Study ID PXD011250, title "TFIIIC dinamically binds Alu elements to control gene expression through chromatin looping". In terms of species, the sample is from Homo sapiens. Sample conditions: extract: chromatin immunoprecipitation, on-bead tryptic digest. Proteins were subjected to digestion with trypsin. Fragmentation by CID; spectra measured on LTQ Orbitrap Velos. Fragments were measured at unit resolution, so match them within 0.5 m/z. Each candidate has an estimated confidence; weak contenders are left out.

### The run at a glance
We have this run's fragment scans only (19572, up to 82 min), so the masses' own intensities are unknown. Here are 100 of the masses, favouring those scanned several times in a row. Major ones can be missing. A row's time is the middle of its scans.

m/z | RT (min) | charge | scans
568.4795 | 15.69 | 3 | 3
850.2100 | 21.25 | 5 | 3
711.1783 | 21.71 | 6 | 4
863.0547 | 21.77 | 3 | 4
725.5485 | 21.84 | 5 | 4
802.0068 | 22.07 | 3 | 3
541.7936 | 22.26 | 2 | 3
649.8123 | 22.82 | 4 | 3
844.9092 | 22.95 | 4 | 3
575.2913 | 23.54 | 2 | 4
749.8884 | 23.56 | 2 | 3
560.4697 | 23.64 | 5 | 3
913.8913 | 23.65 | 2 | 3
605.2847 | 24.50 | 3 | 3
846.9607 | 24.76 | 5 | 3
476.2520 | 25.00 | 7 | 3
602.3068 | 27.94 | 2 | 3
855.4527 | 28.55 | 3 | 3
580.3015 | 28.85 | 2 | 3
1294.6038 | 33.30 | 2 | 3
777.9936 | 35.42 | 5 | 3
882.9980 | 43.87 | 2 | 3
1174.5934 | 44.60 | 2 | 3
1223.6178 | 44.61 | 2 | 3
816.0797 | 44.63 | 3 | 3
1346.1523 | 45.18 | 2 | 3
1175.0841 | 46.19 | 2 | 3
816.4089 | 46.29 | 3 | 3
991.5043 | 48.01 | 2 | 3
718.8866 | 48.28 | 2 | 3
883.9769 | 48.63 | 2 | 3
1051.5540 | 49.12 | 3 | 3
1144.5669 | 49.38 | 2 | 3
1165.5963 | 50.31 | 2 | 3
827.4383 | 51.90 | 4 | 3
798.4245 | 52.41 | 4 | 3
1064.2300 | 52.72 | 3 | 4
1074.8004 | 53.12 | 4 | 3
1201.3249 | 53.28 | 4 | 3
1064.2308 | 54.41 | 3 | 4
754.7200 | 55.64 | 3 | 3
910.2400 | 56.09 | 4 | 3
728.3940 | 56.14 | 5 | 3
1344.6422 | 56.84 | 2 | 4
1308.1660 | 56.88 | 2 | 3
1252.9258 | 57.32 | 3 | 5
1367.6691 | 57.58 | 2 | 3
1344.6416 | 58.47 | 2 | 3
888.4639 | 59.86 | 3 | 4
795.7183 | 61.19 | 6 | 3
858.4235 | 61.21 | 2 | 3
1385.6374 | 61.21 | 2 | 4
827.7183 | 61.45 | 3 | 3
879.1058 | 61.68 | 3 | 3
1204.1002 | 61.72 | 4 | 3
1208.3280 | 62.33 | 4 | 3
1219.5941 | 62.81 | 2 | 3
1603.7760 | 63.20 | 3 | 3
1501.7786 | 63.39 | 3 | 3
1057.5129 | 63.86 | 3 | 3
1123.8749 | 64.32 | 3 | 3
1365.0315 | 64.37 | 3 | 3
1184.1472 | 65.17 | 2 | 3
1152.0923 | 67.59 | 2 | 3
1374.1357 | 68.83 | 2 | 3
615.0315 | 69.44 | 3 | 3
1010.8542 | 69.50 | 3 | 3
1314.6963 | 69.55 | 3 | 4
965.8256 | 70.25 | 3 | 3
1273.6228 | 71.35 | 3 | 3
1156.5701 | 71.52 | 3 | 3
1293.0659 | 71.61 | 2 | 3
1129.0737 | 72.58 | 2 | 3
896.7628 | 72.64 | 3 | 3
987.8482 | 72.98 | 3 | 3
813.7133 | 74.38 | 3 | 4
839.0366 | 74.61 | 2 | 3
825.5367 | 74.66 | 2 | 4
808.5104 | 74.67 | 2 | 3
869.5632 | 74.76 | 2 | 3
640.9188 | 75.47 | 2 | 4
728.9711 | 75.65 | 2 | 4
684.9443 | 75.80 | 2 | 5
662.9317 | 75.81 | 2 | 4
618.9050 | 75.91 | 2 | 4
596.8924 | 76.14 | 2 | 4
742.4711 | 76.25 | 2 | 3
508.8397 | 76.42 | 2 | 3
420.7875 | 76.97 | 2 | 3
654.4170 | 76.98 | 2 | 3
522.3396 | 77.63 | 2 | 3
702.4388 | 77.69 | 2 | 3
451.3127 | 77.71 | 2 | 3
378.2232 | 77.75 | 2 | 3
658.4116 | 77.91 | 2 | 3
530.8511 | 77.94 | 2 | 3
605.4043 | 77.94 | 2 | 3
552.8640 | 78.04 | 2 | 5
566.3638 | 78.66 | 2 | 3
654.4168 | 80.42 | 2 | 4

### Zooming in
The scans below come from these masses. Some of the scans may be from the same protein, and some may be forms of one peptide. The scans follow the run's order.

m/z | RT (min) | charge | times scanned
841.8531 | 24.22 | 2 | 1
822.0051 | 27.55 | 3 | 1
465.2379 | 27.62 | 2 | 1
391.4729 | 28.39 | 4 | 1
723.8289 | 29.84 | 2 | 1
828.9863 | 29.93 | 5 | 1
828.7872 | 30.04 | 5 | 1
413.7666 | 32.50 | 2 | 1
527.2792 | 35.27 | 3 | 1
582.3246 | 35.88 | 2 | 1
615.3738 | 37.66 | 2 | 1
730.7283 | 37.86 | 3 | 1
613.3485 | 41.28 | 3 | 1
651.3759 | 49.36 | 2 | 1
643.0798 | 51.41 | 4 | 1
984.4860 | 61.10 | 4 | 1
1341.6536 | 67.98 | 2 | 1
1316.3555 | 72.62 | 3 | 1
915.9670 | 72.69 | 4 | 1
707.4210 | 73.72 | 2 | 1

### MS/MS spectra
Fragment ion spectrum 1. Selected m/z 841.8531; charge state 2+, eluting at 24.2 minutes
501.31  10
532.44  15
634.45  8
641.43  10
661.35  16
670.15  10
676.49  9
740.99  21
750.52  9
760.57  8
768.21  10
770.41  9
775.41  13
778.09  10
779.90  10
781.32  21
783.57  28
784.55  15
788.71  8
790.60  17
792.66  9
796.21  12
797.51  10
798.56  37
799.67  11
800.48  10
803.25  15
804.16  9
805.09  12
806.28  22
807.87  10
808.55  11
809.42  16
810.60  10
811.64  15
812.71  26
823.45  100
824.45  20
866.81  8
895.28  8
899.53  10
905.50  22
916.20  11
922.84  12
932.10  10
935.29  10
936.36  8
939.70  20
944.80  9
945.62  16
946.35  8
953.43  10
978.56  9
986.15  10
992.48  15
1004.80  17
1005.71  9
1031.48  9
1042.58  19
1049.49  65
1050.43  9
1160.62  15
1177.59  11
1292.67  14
Ranked matches:
- N(deam)SSTDQGSDEEGSLQK: highly likely
Assignments:
- 532.44: y5
- 661.35: y6
- 790.60: y7
- 905.50: y8
- 992.48: y9
- 1049.49: y10
- 1177.59: y11
- 1292.67: y12
- 740.99: y14^2+
- 634.45: b6
- 1050.43: y10 13C

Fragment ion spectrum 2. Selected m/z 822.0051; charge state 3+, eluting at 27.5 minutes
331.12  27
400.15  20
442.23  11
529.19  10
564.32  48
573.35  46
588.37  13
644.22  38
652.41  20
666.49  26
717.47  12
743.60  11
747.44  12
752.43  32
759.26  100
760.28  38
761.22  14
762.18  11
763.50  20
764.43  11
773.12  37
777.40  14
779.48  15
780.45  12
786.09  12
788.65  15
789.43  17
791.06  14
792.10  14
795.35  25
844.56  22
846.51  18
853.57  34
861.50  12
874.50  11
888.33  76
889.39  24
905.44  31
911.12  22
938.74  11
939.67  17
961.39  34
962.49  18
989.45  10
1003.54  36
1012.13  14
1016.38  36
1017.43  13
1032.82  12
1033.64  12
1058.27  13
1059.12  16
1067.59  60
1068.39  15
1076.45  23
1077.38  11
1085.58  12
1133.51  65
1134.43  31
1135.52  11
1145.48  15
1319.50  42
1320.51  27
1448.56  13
Ranked matches:
- RGADEDDEKEWGDDEEEQPSK: almost certain
Assignments:
- 331.12: y3
- 588.37: y5
- 846.51: y7
- 961.39: y8
- 1076.45: y9
- 1133.51: y10
- 1319.50: y11
- 1448.56: y12
- 853.57: y14^2+
- 911.12: y15^2+
- 1032.82: y17^2+
- 400.15: b4
- 529.19: b5
- 644.22: b6
- 759.26: b7
- 888.33: b8
- 1016.38: b9
- 1145.48: b10
- 573.35: b10^2+
- 666.49: b11^2+
- 752.43: b13^2+
- 874.50: b15^2+
- 938.74: b16^2+
- 1003.54: b17^2+
- 1067.59: b18^2+
- 442.23: y4-NH3
- 564.32: b10-H2O^2+
- 760.28: b7 13C
- 889.39: b8 13C
- 962.49: y8 13C
- 1017.43: b9 13C
- 1077.38: y9 13C
- 1134.43: y10 13C
- 1320.51: y11 13C

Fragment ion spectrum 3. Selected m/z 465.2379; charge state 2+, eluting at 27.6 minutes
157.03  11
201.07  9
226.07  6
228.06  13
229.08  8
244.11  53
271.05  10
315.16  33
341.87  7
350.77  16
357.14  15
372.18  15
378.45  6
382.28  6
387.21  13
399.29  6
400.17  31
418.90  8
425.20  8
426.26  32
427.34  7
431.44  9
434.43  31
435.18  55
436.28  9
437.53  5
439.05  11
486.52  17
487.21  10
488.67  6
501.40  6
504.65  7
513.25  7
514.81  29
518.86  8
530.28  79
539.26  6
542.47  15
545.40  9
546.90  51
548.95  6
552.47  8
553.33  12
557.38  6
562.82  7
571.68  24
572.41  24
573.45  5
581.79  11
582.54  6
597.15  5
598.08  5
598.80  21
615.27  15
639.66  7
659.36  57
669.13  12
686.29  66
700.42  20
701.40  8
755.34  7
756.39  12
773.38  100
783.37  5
Ranked matches:
- LNSENQPK: almost certain
Assignments:
- 244.11: y2
- 372.18: y3
- 615.27: y5
- 228.06: b2
- 315.16: b3
- 686.29: b6
- 783.37: b7
- 226.07: y2-H2O
- 755.34: a7

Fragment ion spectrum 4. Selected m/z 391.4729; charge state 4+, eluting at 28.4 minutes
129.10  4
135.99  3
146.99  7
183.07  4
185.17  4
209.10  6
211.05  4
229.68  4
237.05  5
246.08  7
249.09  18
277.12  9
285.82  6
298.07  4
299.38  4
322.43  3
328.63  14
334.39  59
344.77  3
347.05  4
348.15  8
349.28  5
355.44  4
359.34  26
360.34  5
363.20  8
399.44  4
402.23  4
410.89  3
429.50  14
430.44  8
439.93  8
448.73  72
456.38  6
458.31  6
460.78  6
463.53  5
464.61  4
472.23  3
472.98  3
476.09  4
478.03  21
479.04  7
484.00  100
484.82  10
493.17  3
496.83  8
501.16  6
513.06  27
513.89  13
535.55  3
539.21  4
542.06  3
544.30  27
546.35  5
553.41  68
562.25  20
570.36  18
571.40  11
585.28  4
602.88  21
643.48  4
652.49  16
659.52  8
Ranked matches:
- LYREYKDHVLVK: almost certain
Assignments:
- 146.99: y1
- 246.08: y2
- 359.34: y3
- 458.31: y4
- 484.00: y11^3+
- 277.12: b2
- 562.25: b4
- 553.41: b8^2+
- 602.88: b9^2+
- 439.93: b10^3+
- 249.09: a2
- 544.30: b4-H2O or b8-H2O^2+
- 135.99: imm(Y)
- 360.34: y3 13C

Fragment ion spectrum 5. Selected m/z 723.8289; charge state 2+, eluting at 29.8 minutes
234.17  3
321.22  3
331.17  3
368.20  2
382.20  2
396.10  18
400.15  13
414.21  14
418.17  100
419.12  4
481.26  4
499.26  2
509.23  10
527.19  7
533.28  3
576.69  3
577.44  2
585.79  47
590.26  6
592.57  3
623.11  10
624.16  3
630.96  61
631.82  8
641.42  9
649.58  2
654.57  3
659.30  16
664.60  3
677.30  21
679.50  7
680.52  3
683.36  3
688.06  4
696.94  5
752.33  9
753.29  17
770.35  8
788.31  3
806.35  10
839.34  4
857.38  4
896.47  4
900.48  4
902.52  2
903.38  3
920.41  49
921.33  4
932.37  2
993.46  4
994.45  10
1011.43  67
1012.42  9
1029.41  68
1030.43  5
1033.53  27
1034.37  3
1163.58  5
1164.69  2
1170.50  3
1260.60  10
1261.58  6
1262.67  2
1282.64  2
Ranked matches:
- EFHLNESGDPSSK: almost certain
Assignments:
- 234.17: y2
- 321.22: y3
- 418.17: y4
- 533.28: y5
- 590.26: y6
- 677.30: y7
- 806.35: y8
- 920.41: y9
- 1033.53: y10
- 1170.50: y11
- 585.79: y11^2+
- 414.21: b3
- 527.19: b4
- 641.42: b5
- 770.35: b6
- 857.38: b7
- 1029.41: b9
- 400.15: y4-H2O
- 788.31: y8-H2O
- 903.38: y9-NH3
- 396.10: b3-H2O
- 509.23: b4-H2O
- 752.33: b6-H2O
- 753.29: b6-NH3
- 839.34: b7-H2O
- 896.47: b8-H2O
- 1011.43: b9-H2O
- 1282.64: b12-H2O
- 499.26: a4
- 659.30: y7-H2O or y12^2+
- 419.12: y4 13C
- 921.33: y9 13C
- 1030.43: b9 13C
- 1034.37: y10 13C

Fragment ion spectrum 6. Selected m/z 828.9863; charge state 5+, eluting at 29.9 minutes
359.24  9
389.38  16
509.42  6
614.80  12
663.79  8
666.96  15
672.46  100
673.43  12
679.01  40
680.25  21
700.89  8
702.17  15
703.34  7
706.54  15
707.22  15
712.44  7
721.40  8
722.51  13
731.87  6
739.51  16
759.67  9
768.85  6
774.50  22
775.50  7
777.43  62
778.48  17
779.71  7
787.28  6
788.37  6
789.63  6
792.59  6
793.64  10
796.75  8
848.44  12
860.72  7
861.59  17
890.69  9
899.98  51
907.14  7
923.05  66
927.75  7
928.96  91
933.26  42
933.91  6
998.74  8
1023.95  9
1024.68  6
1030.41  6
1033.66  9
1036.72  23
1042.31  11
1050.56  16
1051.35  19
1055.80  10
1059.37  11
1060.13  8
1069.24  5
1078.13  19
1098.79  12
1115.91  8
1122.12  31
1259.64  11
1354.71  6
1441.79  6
Ranked matches:
- DREDADIQREDPQARPLEGSSSEDSPPEGQAPPSHSPR picked at isotope +1: highly likely
Assignments:
- 359.24: y3
- 777.43: y7
- 389.38: y7^2+
- 848.44: y8
- 1033.66: y10
- 1259.64: y12
- 679.01: y13^2+
- 722.51: y14^2+
- 933.26: y27^3+
- 702.17: b6
- 614.80: b10^2+
- 672.46: b11^2+
- 861.59: b23^3+
- 899.98: b24^3+
- 928.96: b25^3+
- 1036.72: b28^3+
- 1122.12: b31^3+
- 787.28: a7
- 703.34: b6 13C
- 778.48: y7 13C

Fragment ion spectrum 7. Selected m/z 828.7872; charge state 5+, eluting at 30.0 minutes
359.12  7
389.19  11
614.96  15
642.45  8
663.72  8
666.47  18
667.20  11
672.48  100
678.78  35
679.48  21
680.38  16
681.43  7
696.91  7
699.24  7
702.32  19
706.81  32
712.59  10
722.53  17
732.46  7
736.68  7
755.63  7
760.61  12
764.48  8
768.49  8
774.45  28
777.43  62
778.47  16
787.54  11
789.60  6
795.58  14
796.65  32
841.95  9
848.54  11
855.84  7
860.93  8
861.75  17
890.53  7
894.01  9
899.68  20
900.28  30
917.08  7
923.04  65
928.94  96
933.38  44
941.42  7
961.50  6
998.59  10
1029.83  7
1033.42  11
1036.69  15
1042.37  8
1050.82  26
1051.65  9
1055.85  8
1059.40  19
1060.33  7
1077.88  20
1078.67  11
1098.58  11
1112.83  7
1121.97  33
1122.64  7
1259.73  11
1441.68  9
Ranked matches:
- DREDADIQREDPQARPLEGSSSEDSPPEGQAPPSHSPR: highly likely
Assignments:
- 359.12: y3
- 777.43: y7
- 389.19: y7^2+
- 848.54: y8
- 1033.42: y10
- 1259.73: y12
- 678.78: y13^2+
- 722.53: y14^2+
- 933.38: y27^3+
- 702.32: b6
- 614.96: b10^2+
- 672.48: b11^2+
- 760.61: b20^3+
- 789.60: b21^3+
- 861.75: b23^3+
- 928.94: b25^3+
- 1036.69: b28^3+
- 1098.58: b30^3+
- 1121.97: b31^3+
- 778.47: y7 13C

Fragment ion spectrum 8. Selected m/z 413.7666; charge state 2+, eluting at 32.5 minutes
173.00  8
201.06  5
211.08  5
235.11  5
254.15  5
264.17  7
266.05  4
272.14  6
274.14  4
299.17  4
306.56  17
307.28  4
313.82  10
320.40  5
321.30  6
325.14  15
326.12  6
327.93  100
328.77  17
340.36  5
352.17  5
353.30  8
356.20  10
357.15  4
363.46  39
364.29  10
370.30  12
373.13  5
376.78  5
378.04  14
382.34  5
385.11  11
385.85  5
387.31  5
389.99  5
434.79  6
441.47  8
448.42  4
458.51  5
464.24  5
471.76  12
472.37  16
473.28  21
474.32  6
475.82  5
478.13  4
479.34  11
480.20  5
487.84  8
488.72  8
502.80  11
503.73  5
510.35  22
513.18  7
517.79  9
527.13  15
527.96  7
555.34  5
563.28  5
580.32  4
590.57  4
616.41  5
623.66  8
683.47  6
Ranked matches:
- LKGGKAPR: highly likely
Assignments:
- 272.14: y2
- 299.17: b3
- 356.20: b4
- 555.34: b6
- 254.15: y2-H2O
- 325.14: y3-H2O

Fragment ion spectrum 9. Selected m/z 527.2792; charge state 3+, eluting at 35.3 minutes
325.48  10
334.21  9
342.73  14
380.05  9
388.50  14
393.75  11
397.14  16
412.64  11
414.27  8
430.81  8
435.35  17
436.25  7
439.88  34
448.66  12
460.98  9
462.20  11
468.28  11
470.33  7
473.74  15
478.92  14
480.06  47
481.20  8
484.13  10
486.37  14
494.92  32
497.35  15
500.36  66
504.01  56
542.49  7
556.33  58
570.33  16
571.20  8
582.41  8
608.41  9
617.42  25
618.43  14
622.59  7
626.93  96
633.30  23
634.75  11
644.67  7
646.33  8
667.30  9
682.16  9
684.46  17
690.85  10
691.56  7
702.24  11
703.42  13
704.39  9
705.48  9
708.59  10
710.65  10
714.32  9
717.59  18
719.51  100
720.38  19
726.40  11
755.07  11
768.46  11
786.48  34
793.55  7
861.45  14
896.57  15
Ranked matches:
- AAGKLDQPDRFSFK: almost certain
Assignments:
- 570.33: y9^2+
- 626.93: y10^2+
- 690.85: y11^2+
- 719.51: y12^2+
- 480.06: y12^3+
- 755.07: y13^2+
- 556.33: b6
- 717.59: b13^2+
- 342.73: b7^2+ or y5^2+
- 439.88: b9-H2O^2+ or y7-H2O^2+
- 504.01: y13^3+ or y8-H2O^2+
- 684.46: y5 or b7
- 896.57: y7 or b9

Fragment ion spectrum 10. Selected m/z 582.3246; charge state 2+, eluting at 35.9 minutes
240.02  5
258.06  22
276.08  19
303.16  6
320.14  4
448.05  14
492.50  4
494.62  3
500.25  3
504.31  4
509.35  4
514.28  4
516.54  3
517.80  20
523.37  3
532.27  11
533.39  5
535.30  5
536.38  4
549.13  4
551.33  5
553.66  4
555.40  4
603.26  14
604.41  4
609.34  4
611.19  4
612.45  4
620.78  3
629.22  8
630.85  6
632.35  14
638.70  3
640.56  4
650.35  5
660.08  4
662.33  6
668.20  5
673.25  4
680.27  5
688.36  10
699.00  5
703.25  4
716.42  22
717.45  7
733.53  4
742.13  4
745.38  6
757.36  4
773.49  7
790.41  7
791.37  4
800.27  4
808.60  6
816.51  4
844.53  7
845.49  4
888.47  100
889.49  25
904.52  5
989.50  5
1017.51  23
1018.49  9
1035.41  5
Ranked matches:
- YRVLAIGDEK: almost certain
Assignments:
- 276.08: y2
- 448.05: y4
- 632.35: y6
- 745.38: y7
- 844.53: y8
- 320.14: b2
- 532.27: b4
- 603.26: b5
- 716.42: b6
- 773.49: b7
- 888.47: b8
- 1017.51: b9
- 258.06: y2-H2O
- 303.16: b2-NH3
- 514.28: b4-H2O
- 504.31: a4
- 688.36: a6
- 989.50: a9
- 533.39: b4 13C
- 604.41: b5 13C
- 717.45: b6 13C
- 845.49: y8 13C
- 889.49: b8 13C
- 1018.49: b9 13C

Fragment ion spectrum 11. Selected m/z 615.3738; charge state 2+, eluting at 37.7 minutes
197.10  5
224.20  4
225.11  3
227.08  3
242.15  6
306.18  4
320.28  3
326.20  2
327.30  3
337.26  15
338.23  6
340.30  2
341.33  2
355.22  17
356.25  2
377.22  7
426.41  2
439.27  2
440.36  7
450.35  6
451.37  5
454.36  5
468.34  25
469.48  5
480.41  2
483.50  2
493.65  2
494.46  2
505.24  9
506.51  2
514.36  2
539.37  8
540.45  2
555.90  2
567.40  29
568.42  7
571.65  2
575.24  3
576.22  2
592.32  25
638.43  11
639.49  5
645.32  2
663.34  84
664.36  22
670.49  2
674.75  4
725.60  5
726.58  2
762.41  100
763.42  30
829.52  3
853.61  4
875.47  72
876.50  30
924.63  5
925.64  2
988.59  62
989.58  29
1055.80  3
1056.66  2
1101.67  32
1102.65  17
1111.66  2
Ranked matches:
- KLIIVASQAMR: almost certain
Assignments:
- 306.18: y2
- 377.22: y3
- 505.24: y4
- 592.32: y5
- 663.34: y6
- 762.41: y7
- 875.47: y8
- 988.59: y9
- 1101.67: y10
- 242.15: b2
- 355.22: b3
- 468.34: b4
- 567.40: b5
- 638.43: b6
- 725.60: b7
- 853.61: b8
- 924.63: b9
- 575.24: y5-NH3
- 645.32: y6-H2O
- 224.20: b2-H2O
- 337.26: b3-H2O
- 450.35: b4-H2O
- 327.30: a3
- 440.36: a4
- 539.37: a5
- 356.25: b3 13C
- 469.48: b4 13C
- 568.42: b5 13C
- 639.49: b6 13C
- 664.36: y6 13C
- 726.58: b7 13C
- 763.42: y7 13C
- 876.50: y8 13C
- 925.64: b9 13C
- 989.58: y9 13C
- 1102.65: y10 13C

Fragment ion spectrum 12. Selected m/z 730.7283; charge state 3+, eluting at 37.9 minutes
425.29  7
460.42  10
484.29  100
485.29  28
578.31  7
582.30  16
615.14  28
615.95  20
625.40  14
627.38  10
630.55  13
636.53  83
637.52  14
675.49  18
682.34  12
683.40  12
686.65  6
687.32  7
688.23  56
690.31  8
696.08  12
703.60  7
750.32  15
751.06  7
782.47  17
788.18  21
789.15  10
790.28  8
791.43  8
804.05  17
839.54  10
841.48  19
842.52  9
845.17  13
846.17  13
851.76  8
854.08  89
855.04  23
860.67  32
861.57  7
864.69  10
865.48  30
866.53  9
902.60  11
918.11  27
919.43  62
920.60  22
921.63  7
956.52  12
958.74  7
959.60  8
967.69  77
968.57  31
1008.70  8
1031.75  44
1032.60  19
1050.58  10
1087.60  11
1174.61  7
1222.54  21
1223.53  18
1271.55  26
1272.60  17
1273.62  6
Ranked matches:
- KKVDLVVHPSMDQNDPLVR: almost certain
Assignments:
- 484.29: y4
- 841.48: y7
- 956.52: y8
- 1087.60: y9
- 1174.61: y10
- 1271.55: y11
- 636.53: y11^2+
- 804.05: y14^2+
- 860.67: y15^2+
- 918.11: y16^2+
- 967.69: y17^2+
- 1031.75: y18^2+
- 688.23: y18^3+
- 683.40: b6
- 782.47: b7
- 919.43: b8
- 460.42: b8^2+
- 675.49: b12^2+
- 854.08: b15^2+
- 1008.70: b18^2+
- 582.30: y5-NH3
- 627.38: y11-H2O^2+
- 902.60: b16^2+ or b8-NH3
- 485.29: y4 13C
- 842.52: y7 13C
- 920.60: b8 13C
- 1272.60: y11 13C

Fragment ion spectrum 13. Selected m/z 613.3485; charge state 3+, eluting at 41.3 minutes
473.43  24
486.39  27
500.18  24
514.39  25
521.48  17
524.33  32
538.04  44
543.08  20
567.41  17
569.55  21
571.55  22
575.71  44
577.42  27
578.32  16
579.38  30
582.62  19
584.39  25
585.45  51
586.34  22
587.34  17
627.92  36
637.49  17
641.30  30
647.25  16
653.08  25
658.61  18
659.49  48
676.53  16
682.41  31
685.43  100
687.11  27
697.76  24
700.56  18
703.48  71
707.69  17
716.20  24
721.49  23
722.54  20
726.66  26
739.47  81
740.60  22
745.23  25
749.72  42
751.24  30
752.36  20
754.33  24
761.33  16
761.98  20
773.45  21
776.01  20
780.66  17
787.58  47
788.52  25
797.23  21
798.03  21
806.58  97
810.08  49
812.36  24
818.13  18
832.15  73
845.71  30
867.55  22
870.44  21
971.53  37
Ranked matches:
- ILNKN(deam)GLITMQSHVIR: almost certain
Assignments:
- 524.33: y4
- 739.47: y6
- 870.44: y7
- 971.53: y8
- 486.39: y8^2+
- 543.08: y9^2+
- 627.92: y11^2+
- 685.43: y12^2+
- 749.72: y13^2+
- 806.58: y14^2+
- 538.04: y14^3+
- 584.39: b5
- 641.30: b6
- 754.33: b7
- 867.55: b8
- 726.66: b13^2+
- 776.01: b14^2+
- 740.60: y6 13C

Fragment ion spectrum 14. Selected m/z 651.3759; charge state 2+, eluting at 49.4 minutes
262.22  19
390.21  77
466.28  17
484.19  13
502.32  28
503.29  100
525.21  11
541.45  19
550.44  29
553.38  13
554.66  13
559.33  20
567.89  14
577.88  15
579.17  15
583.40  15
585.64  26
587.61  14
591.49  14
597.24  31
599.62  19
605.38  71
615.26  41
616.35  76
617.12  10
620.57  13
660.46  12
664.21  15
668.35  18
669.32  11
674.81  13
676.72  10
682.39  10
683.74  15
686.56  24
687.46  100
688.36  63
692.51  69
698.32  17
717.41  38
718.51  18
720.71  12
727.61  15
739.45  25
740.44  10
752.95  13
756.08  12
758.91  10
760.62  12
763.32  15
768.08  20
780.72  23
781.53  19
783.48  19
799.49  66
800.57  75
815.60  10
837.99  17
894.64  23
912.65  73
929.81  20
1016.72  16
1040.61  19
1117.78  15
Ranked matches:
- ALTSEIALLQSR: almost certain
Assignments:
- 262.22: y2
- 390.21: y3
- 503.29: y4
- 616.35: y5
- 687.46: y6
- 800.57: y7
- 1016.72: y9
- 1117.78: y10
- 559.33: y10^2+
- 502.32: b5
- 615.26: b6
- 686.56: b7
- 799.49: b8
- 912.65: b9
- 1040.61: b10
- 783.48: y7-NH3
- 484.19: b5-H2O
- 668.35: b7-H2O
- 894.64: b9-H2O

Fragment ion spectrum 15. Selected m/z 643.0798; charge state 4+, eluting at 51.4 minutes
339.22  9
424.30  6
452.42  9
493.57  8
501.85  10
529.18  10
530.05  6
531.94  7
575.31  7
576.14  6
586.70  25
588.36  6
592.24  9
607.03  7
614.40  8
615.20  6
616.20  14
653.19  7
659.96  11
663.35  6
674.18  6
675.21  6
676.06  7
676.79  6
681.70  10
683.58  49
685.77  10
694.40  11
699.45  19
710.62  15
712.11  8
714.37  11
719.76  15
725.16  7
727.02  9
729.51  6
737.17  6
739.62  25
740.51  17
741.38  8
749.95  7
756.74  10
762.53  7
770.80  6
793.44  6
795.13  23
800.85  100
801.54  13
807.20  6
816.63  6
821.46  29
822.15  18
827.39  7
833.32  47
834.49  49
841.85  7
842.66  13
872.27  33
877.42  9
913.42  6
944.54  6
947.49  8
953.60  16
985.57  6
Ranked matches:
- APDELHYTYLDTFGRPVIVAYK picked at isotope +1: about even
Assignments:
- 501.85: y9^2+
- 683.58: y12^2+
- 821.46: y14^2+
- 872.27: y15^2+
- 953.60: y16^2+
- 800.85: y20^3+
- 833.32: y21^3+
- 663.35: b6
- 659.96: b11^2+
- 710.62: b12^2+
- 985.57: y9-NH3

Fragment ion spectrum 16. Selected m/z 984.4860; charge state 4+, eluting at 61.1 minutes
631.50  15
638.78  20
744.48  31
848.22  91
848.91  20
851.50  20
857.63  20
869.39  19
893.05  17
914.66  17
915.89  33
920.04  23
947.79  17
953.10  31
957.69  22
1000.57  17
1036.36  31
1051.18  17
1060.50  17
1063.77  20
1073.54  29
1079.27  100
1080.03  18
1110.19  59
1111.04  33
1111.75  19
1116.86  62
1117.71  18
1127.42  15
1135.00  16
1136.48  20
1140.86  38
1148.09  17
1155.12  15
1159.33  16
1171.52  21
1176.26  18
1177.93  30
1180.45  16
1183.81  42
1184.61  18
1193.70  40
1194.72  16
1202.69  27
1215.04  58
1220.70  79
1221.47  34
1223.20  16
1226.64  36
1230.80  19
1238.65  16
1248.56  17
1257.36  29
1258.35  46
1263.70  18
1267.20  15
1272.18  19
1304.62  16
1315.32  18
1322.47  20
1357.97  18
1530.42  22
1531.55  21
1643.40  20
Ranked matches:
- EQQEAIEHIDEVQNEIDRLN(deam)EQASEEILKVEQK: less likely
- EQQEAIEHIDEVQN(deam)EIDRLNEQASEEILKVEQK: less likely
- EQQEAIEHIDEVQNEIDRLNEQ(deam)ASEEILKVEQK: less likely
- EQQEAIEHIDEVQNEIDRLNEQASEEILKVEQK picked at isotope +1: less likely
Assignments for the leading candidate:
- 631.50: y5
- 744.48: y6
- 857.63: y7
- 1202.69: y10
- 1226.64: y31^3+
- 1322.47: b11
- 1060.50: b9-H2O
- 1304.62: b11-H2O
- 1136.48: y19^2+ or b19-H2O^2+
- 1193.70: y20^2+ or b10

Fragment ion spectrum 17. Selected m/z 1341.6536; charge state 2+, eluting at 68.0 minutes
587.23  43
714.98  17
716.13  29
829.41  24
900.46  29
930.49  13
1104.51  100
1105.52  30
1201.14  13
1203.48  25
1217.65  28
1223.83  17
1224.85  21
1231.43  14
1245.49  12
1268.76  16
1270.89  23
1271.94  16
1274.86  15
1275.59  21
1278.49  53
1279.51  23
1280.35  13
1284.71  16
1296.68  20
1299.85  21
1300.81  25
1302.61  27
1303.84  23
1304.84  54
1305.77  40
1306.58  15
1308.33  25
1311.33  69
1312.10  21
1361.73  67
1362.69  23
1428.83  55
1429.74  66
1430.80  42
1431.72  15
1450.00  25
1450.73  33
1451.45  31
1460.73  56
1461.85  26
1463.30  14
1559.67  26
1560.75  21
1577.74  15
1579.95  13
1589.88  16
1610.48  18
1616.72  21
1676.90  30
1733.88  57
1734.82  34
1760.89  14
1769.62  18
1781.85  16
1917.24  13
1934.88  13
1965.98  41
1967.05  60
Ranked matches:
- SADFVVESIGSEVGSLGFAIEGPSQAK picked at isotope +1: highly likely
Assignments:
- 587.23: y6
- 829.41: y8
- 900.46: y9
- 1104.51: y11
- 1217.65: y12
- 1304.84: y13
- 1361.73: y14
- 1460.73: y15
- 1589.88: y16
- 1676.90: y17
- 1733.88: y18
- 1577.74: b16
- 1781.85: b18
- 1965.98: b20
- 930.49: b9-H2O
- 1203.48: b12-H2O
- 1302.61: b13-H2O
- 1559.67: b16-H2O
- 1616.72: b17-H2O
- 1105.52: y11 13C
- 1305.77: y13 13C
- 1362.69: y14 13C
- 1461.85: y15 13C
- 1560.75: b16-H2O 13C
- 1734.82: y18 13C
- 1967.05: b20 13C

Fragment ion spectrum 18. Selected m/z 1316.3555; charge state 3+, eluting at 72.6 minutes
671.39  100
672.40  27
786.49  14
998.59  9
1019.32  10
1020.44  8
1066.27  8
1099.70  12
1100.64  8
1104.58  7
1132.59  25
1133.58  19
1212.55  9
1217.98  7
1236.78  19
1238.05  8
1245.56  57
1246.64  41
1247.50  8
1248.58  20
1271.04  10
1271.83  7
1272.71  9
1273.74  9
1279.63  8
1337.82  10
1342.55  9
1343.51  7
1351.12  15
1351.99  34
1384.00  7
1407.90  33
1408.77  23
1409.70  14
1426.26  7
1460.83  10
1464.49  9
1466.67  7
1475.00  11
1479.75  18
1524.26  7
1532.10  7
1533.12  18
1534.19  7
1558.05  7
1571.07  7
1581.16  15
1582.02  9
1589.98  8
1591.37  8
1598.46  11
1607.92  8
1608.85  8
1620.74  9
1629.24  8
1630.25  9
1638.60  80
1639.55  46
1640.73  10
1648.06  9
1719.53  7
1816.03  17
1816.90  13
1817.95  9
Ranked matches:
- SFFQAATEHLLPMGTALPLLEAQAATHTLVDPITGQR picked at isotope +1: about even
- SFFQ(deam)AATEHLLPMGTALPLLEAQAATHTLVDPITGQR: less likely
- SFFQAATEHLLPMGTALPLLEAQ(deam)AATHTLVDPITGQR: less likely
Assignments for the leading candidate:
- 671.39: y6
- 786.49: y7
- 998.59: y9
- 1099.70: y10
- 1236.78: y11
- 1337.82: y12
- 1408.77: y13
- 1479.75: y14
- 1607.92: y15
- 1066.27: y20^2+
- 1351.12: y26^2+
- 1407.90: y27^2+
- 1464.49: y28^2+
- 1533.12: y29^2+
- 1648.06: y31^2+
- 1238.05: y35^3+
- 1132.59: b10
- 1245.56: b11
- 1816.03: b17
- 1475.00: b28^2+
- 1581.16: b30^2+
- 1638.60: b31^2+
- 1589.98: y15-H2O
- 1104.58: a10
- 672.40: y6 13C
- 1100.64: y10 13C
- 1133.58: b10 13C
- 1246.64: b11 13C
- 1409.70: y13 13C
- 1608.85: y15 13C
- 1816.90: b17 13C

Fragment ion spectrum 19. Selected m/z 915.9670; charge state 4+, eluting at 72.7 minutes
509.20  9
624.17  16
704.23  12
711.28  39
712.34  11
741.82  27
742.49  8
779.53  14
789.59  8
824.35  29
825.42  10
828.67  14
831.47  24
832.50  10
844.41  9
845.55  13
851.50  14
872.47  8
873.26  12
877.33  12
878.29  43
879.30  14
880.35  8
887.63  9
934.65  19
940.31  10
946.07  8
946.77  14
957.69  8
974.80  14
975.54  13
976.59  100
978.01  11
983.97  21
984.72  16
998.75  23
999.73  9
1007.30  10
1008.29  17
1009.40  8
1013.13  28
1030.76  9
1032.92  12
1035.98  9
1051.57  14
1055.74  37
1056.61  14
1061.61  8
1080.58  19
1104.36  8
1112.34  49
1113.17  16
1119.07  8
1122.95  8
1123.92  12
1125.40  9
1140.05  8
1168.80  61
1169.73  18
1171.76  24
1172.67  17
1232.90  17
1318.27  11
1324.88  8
Ranked matches:
- KEDELNSVDDIHFLVLQNLIQSTLALSDSQM(ox)K picked at isotope +1: more likely than not
- KEDELN(deam)SVDDIHFLVLQNLIQSTLALSDSQM(ox)K: less likely
- KEDELNSVDDIHFLVLQN(deam)LIQSTLALSDSQM(ox)K: less likely
Assignments for the leading candidate:
- 509.20: y4
- 624.17: y5
- 711.28: y6
- 824.35: y7
- 1008.29: y9
- 934.65: b16^2+
- 998.75: b17^2+
- 1055.74: b18^2+
- 1112.34: b19^2+
- 1168.80: b20^2+
- 1232.90: b21^2+
- 1122.95: b30^3+
- 878.29: b15^2+ or y8-NH3
- 712.34: y6 13C
- 825.42: y7 13C
- 1009.40: y9 13C

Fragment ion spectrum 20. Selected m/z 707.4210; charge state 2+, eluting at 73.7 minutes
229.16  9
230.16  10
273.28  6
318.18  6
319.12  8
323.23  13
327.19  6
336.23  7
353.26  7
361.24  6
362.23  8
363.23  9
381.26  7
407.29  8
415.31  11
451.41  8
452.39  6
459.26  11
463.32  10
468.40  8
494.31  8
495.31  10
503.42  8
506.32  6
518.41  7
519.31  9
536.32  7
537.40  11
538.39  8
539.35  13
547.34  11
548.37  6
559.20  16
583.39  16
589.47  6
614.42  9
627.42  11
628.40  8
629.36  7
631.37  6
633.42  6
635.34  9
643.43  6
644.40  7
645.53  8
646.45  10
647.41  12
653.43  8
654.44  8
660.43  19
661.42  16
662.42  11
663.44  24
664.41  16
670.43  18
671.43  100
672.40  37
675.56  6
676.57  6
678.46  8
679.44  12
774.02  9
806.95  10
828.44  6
Ranked matches: no peptide assigned

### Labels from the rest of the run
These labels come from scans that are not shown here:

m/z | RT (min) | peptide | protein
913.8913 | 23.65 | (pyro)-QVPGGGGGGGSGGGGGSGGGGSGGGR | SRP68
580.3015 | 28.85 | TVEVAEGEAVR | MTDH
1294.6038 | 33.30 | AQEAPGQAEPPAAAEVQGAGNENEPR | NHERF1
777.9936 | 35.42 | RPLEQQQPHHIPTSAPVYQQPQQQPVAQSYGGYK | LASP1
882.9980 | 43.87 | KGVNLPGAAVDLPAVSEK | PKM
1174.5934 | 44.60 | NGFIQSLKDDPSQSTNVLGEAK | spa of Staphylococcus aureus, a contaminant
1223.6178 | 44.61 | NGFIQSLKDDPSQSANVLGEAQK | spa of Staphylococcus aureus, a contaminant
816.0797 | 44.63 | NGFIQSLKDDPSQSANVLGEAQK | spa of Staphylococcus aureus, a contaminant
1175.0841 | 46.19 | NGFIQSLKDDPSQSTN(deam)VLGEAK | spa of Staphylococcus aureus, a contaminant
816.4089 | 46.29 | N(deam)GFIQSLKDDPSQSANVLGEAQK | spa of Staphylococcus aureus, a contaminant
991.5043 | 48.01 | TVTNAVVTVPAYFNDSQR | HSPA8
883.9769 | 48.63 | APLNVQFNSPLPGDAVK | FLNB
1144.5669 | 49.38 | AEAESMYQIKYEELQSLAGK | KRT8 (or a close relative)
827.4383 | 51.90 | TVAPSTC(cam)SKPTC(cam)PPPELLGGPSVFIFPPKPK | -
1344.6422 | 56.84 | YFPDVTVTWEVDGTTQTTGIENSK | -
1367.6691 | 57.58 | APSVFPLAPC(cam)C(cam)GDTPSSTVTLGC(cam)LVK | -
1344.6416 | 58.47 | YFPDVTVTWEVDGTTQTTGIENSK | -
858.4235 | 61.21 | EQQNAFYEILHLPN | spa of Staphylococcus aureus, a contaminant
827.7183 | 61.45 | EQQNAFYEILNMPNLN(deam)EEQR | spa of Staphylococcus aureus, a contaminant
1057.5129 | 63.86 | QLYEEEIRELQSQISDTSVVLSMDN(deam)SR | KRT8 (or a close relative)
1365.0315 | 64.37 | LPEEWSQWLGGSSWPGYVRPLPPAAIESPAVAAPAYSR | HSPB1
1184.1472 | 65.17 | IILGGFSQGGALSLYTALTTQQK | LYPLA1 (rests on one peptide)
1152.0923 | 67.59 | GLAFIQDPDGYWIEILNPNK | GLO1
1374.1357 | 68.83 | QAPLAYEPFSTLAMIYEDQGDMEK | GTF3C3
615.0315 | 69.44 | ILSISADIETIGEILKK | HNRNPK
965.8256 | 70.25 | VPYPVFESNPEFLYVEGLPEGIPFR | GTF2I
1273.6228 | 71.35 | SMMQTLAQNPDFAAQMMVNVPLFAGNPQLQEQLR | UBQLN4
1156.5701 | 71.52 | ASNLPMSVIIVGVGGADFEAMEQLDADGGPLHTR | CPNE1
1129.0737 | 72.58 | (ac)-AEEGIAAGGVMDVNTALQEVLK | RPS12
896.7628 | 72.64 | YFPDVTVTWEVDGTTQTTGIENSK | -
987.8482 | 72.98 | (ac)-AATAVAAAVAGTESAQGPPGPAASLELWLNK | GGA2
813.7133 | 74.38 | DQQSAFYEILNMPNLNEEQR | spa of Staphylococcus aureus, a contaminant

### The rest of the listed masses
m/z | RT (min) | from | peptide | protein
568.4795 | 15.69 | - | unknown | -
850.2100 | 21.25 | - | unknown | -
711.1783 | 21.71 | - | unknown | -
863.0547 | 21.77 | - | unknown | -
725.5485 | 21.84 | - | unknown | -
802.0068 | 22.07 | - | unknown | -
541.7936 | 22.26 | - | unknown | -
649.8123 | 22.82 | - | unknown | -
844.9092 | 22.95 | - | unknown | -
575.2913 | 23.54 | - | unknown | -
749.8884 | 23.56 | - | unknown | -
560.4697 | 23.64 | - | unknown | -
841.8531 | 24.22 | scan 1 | N(deam)SSTDQGSDEEGSLQK | GTF3C1
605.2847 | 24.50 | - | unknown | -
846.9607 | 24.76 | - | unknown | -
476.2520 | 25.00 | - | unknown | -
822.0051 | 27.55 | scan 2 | RGADEDDEKEWGDDEEEQPSK | SART3
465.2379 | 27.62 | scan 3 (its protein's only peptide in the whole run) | LNSENQPK | TAF3 (rests on one peptide)
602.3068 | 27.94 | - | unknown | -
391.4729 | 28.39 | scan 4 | LYREYKDHVLVK | GTF3C1
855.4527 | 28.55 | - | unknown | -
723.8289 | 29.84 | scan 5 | EFHLNESGDPSSK | SET (or a close relative)
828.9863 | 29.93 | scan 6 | DREDADIQREDPQARPLEGSSSEDSPPEGQAPPSHSPR picked at isotope +1 | GTF3C1
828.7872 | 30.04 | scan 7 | DREDADIQREDPQARPLEGSSSEDSPPEGQAPPSHSPR | GTF3C1
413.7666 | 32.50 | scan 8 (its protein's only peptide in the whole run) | LKGGKAPR | CCDC124 (rests on one peptide)
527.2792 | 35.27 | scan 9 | AAGKLDQPDRFSFK | GTF3C1
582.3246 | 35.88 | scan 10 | YRVLAIGDEK | GTF3C1
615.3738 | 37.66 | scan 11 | KLIIVASQAMR | GTF3C1
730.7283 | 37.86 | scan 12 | KKVDLVVHPSMDQNDPLVR | GTF3C1
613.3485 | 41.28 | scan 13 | ILNKN(deam)GLITMQSHVIR | GTF3C1
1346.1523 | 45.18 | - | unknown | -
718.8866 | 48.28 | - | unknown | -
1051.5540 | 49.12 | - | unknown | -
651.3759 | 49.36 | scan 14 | ALTSEIALLQSR | RPN1
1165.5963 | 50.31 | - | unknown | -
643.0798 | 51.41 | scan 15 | APDELHYTYLDTFGRPVIVAYK picked at isotope +1 (uncertain) | RPN1, if the peptide is right
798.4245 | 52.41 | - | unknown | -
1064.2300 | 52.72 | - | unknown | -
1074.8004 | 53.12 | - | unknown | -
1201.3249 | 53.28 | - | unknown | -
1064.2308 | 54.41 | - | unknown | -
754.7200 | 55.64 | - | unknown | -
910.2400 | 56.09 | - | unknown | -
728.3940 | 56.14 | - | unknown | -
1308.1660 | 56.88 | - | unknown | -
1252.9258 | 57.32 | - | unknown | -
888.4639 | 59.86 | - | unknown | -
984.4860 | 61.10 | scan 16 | EQQEAIEHIDEVQNEIDRLN(deam)EQASEEILKVEQK (only a guess) | SET, if the peptide is right
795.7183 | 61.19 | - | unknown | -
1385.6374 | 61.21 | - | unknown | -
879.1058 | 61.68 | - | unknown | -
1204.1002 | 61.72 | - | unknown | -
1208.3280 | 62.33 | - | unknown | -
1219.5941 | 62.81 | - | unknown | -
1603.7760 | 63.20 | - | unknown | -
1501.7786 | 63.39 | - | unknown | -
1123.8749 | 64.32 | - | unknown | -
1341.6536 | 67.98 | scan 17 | SADFVVESIGSEVGSLGFAIEGPSQAK picked at isotope +1 | FLNB
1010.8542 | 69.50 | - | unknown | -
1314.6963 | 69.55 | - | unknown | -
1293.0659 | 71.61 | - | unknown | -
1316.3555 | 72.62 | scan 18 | SFFQAATEHLLPMGTALPLLEAQAATHTLVDPITGQR picked at isotope +1 (uncertain) | EPPK1, if the peptide is right
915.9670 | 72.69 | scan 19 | KEDELNSVDDIHFLVLQNLIQSTLALSDSQM(ox)K picked at isotope +1 (modification uncertain) | GTF3C1
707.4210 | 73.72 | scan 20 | unknown | -
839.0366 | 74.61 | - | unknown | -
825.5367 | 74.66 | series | likely an ethoxylated polymer, in a series with steps of C2H4O | -
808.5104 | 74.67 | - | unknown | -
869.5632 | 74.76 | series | likely an ethoxylated polymer, in a series with steps of C2H4O | -
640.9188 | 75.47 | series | likely an ethoxylated polymer, in a series with steps of C2H4O | -
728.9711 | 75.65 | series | likely an ethoxylated polymer, in a series with steps of C2H4O | -
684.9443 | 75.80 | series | likely an ethoxylated polymer, in a series with steps of C2H4O | -
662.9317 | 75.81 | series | likely an ethoxylated polymer, in a series with steps of C2H4O | -
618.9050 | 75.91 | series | likely an ethoxylated polymer, in a series with steps of C2H4O | -
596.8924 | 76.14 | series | likely an ethoxylated polymer, in a series with steps of C2H4O | -
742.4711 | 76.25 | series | likely an ethoxylated polymer, in a series with steps of C2H4O | -
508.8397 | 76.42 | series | likely an ethoxylated polymer, in a series with steps of C2H4O | -
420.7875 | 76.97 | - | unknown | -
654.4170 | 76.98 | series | likely an ethoxylated polymer, in a series with steps of C2H4O | -
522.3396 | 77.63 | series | likely an ethoxylated polymer, in a series with steps of C2H4O | -
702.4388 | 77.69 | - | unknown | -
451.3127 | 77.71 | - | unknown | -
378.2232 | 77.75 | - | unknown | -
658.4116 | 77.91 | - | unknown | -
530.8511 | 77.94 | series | likely an ethoxylated polymer, in a series with steps of C2H4O | -
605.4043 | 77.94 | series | likely an ethoxylated polymer, in a series with steps of C2H4O | -
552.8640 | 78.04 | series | likely an ethoxylated polymer, in a series with steps of C2H4O | -
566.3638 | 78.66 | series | likely an ethoxylated polymer, in a series with steps of C2H4O | -
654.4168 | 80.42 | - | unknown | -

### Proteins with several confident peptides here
- Scans 1, 4, 6, 7, 9, 10, 11, 12, 13 and 19: 9 peptides of General transcription factor 3C polypeptide 1 (GTF3C1, Q12789). These scans cover residues 148-158, 215-230, 686-704, 1061-1076, 1400-1409, 1414-1445, 1455-1466, 1532-1545 and 1821-1858 of its 2109 residues.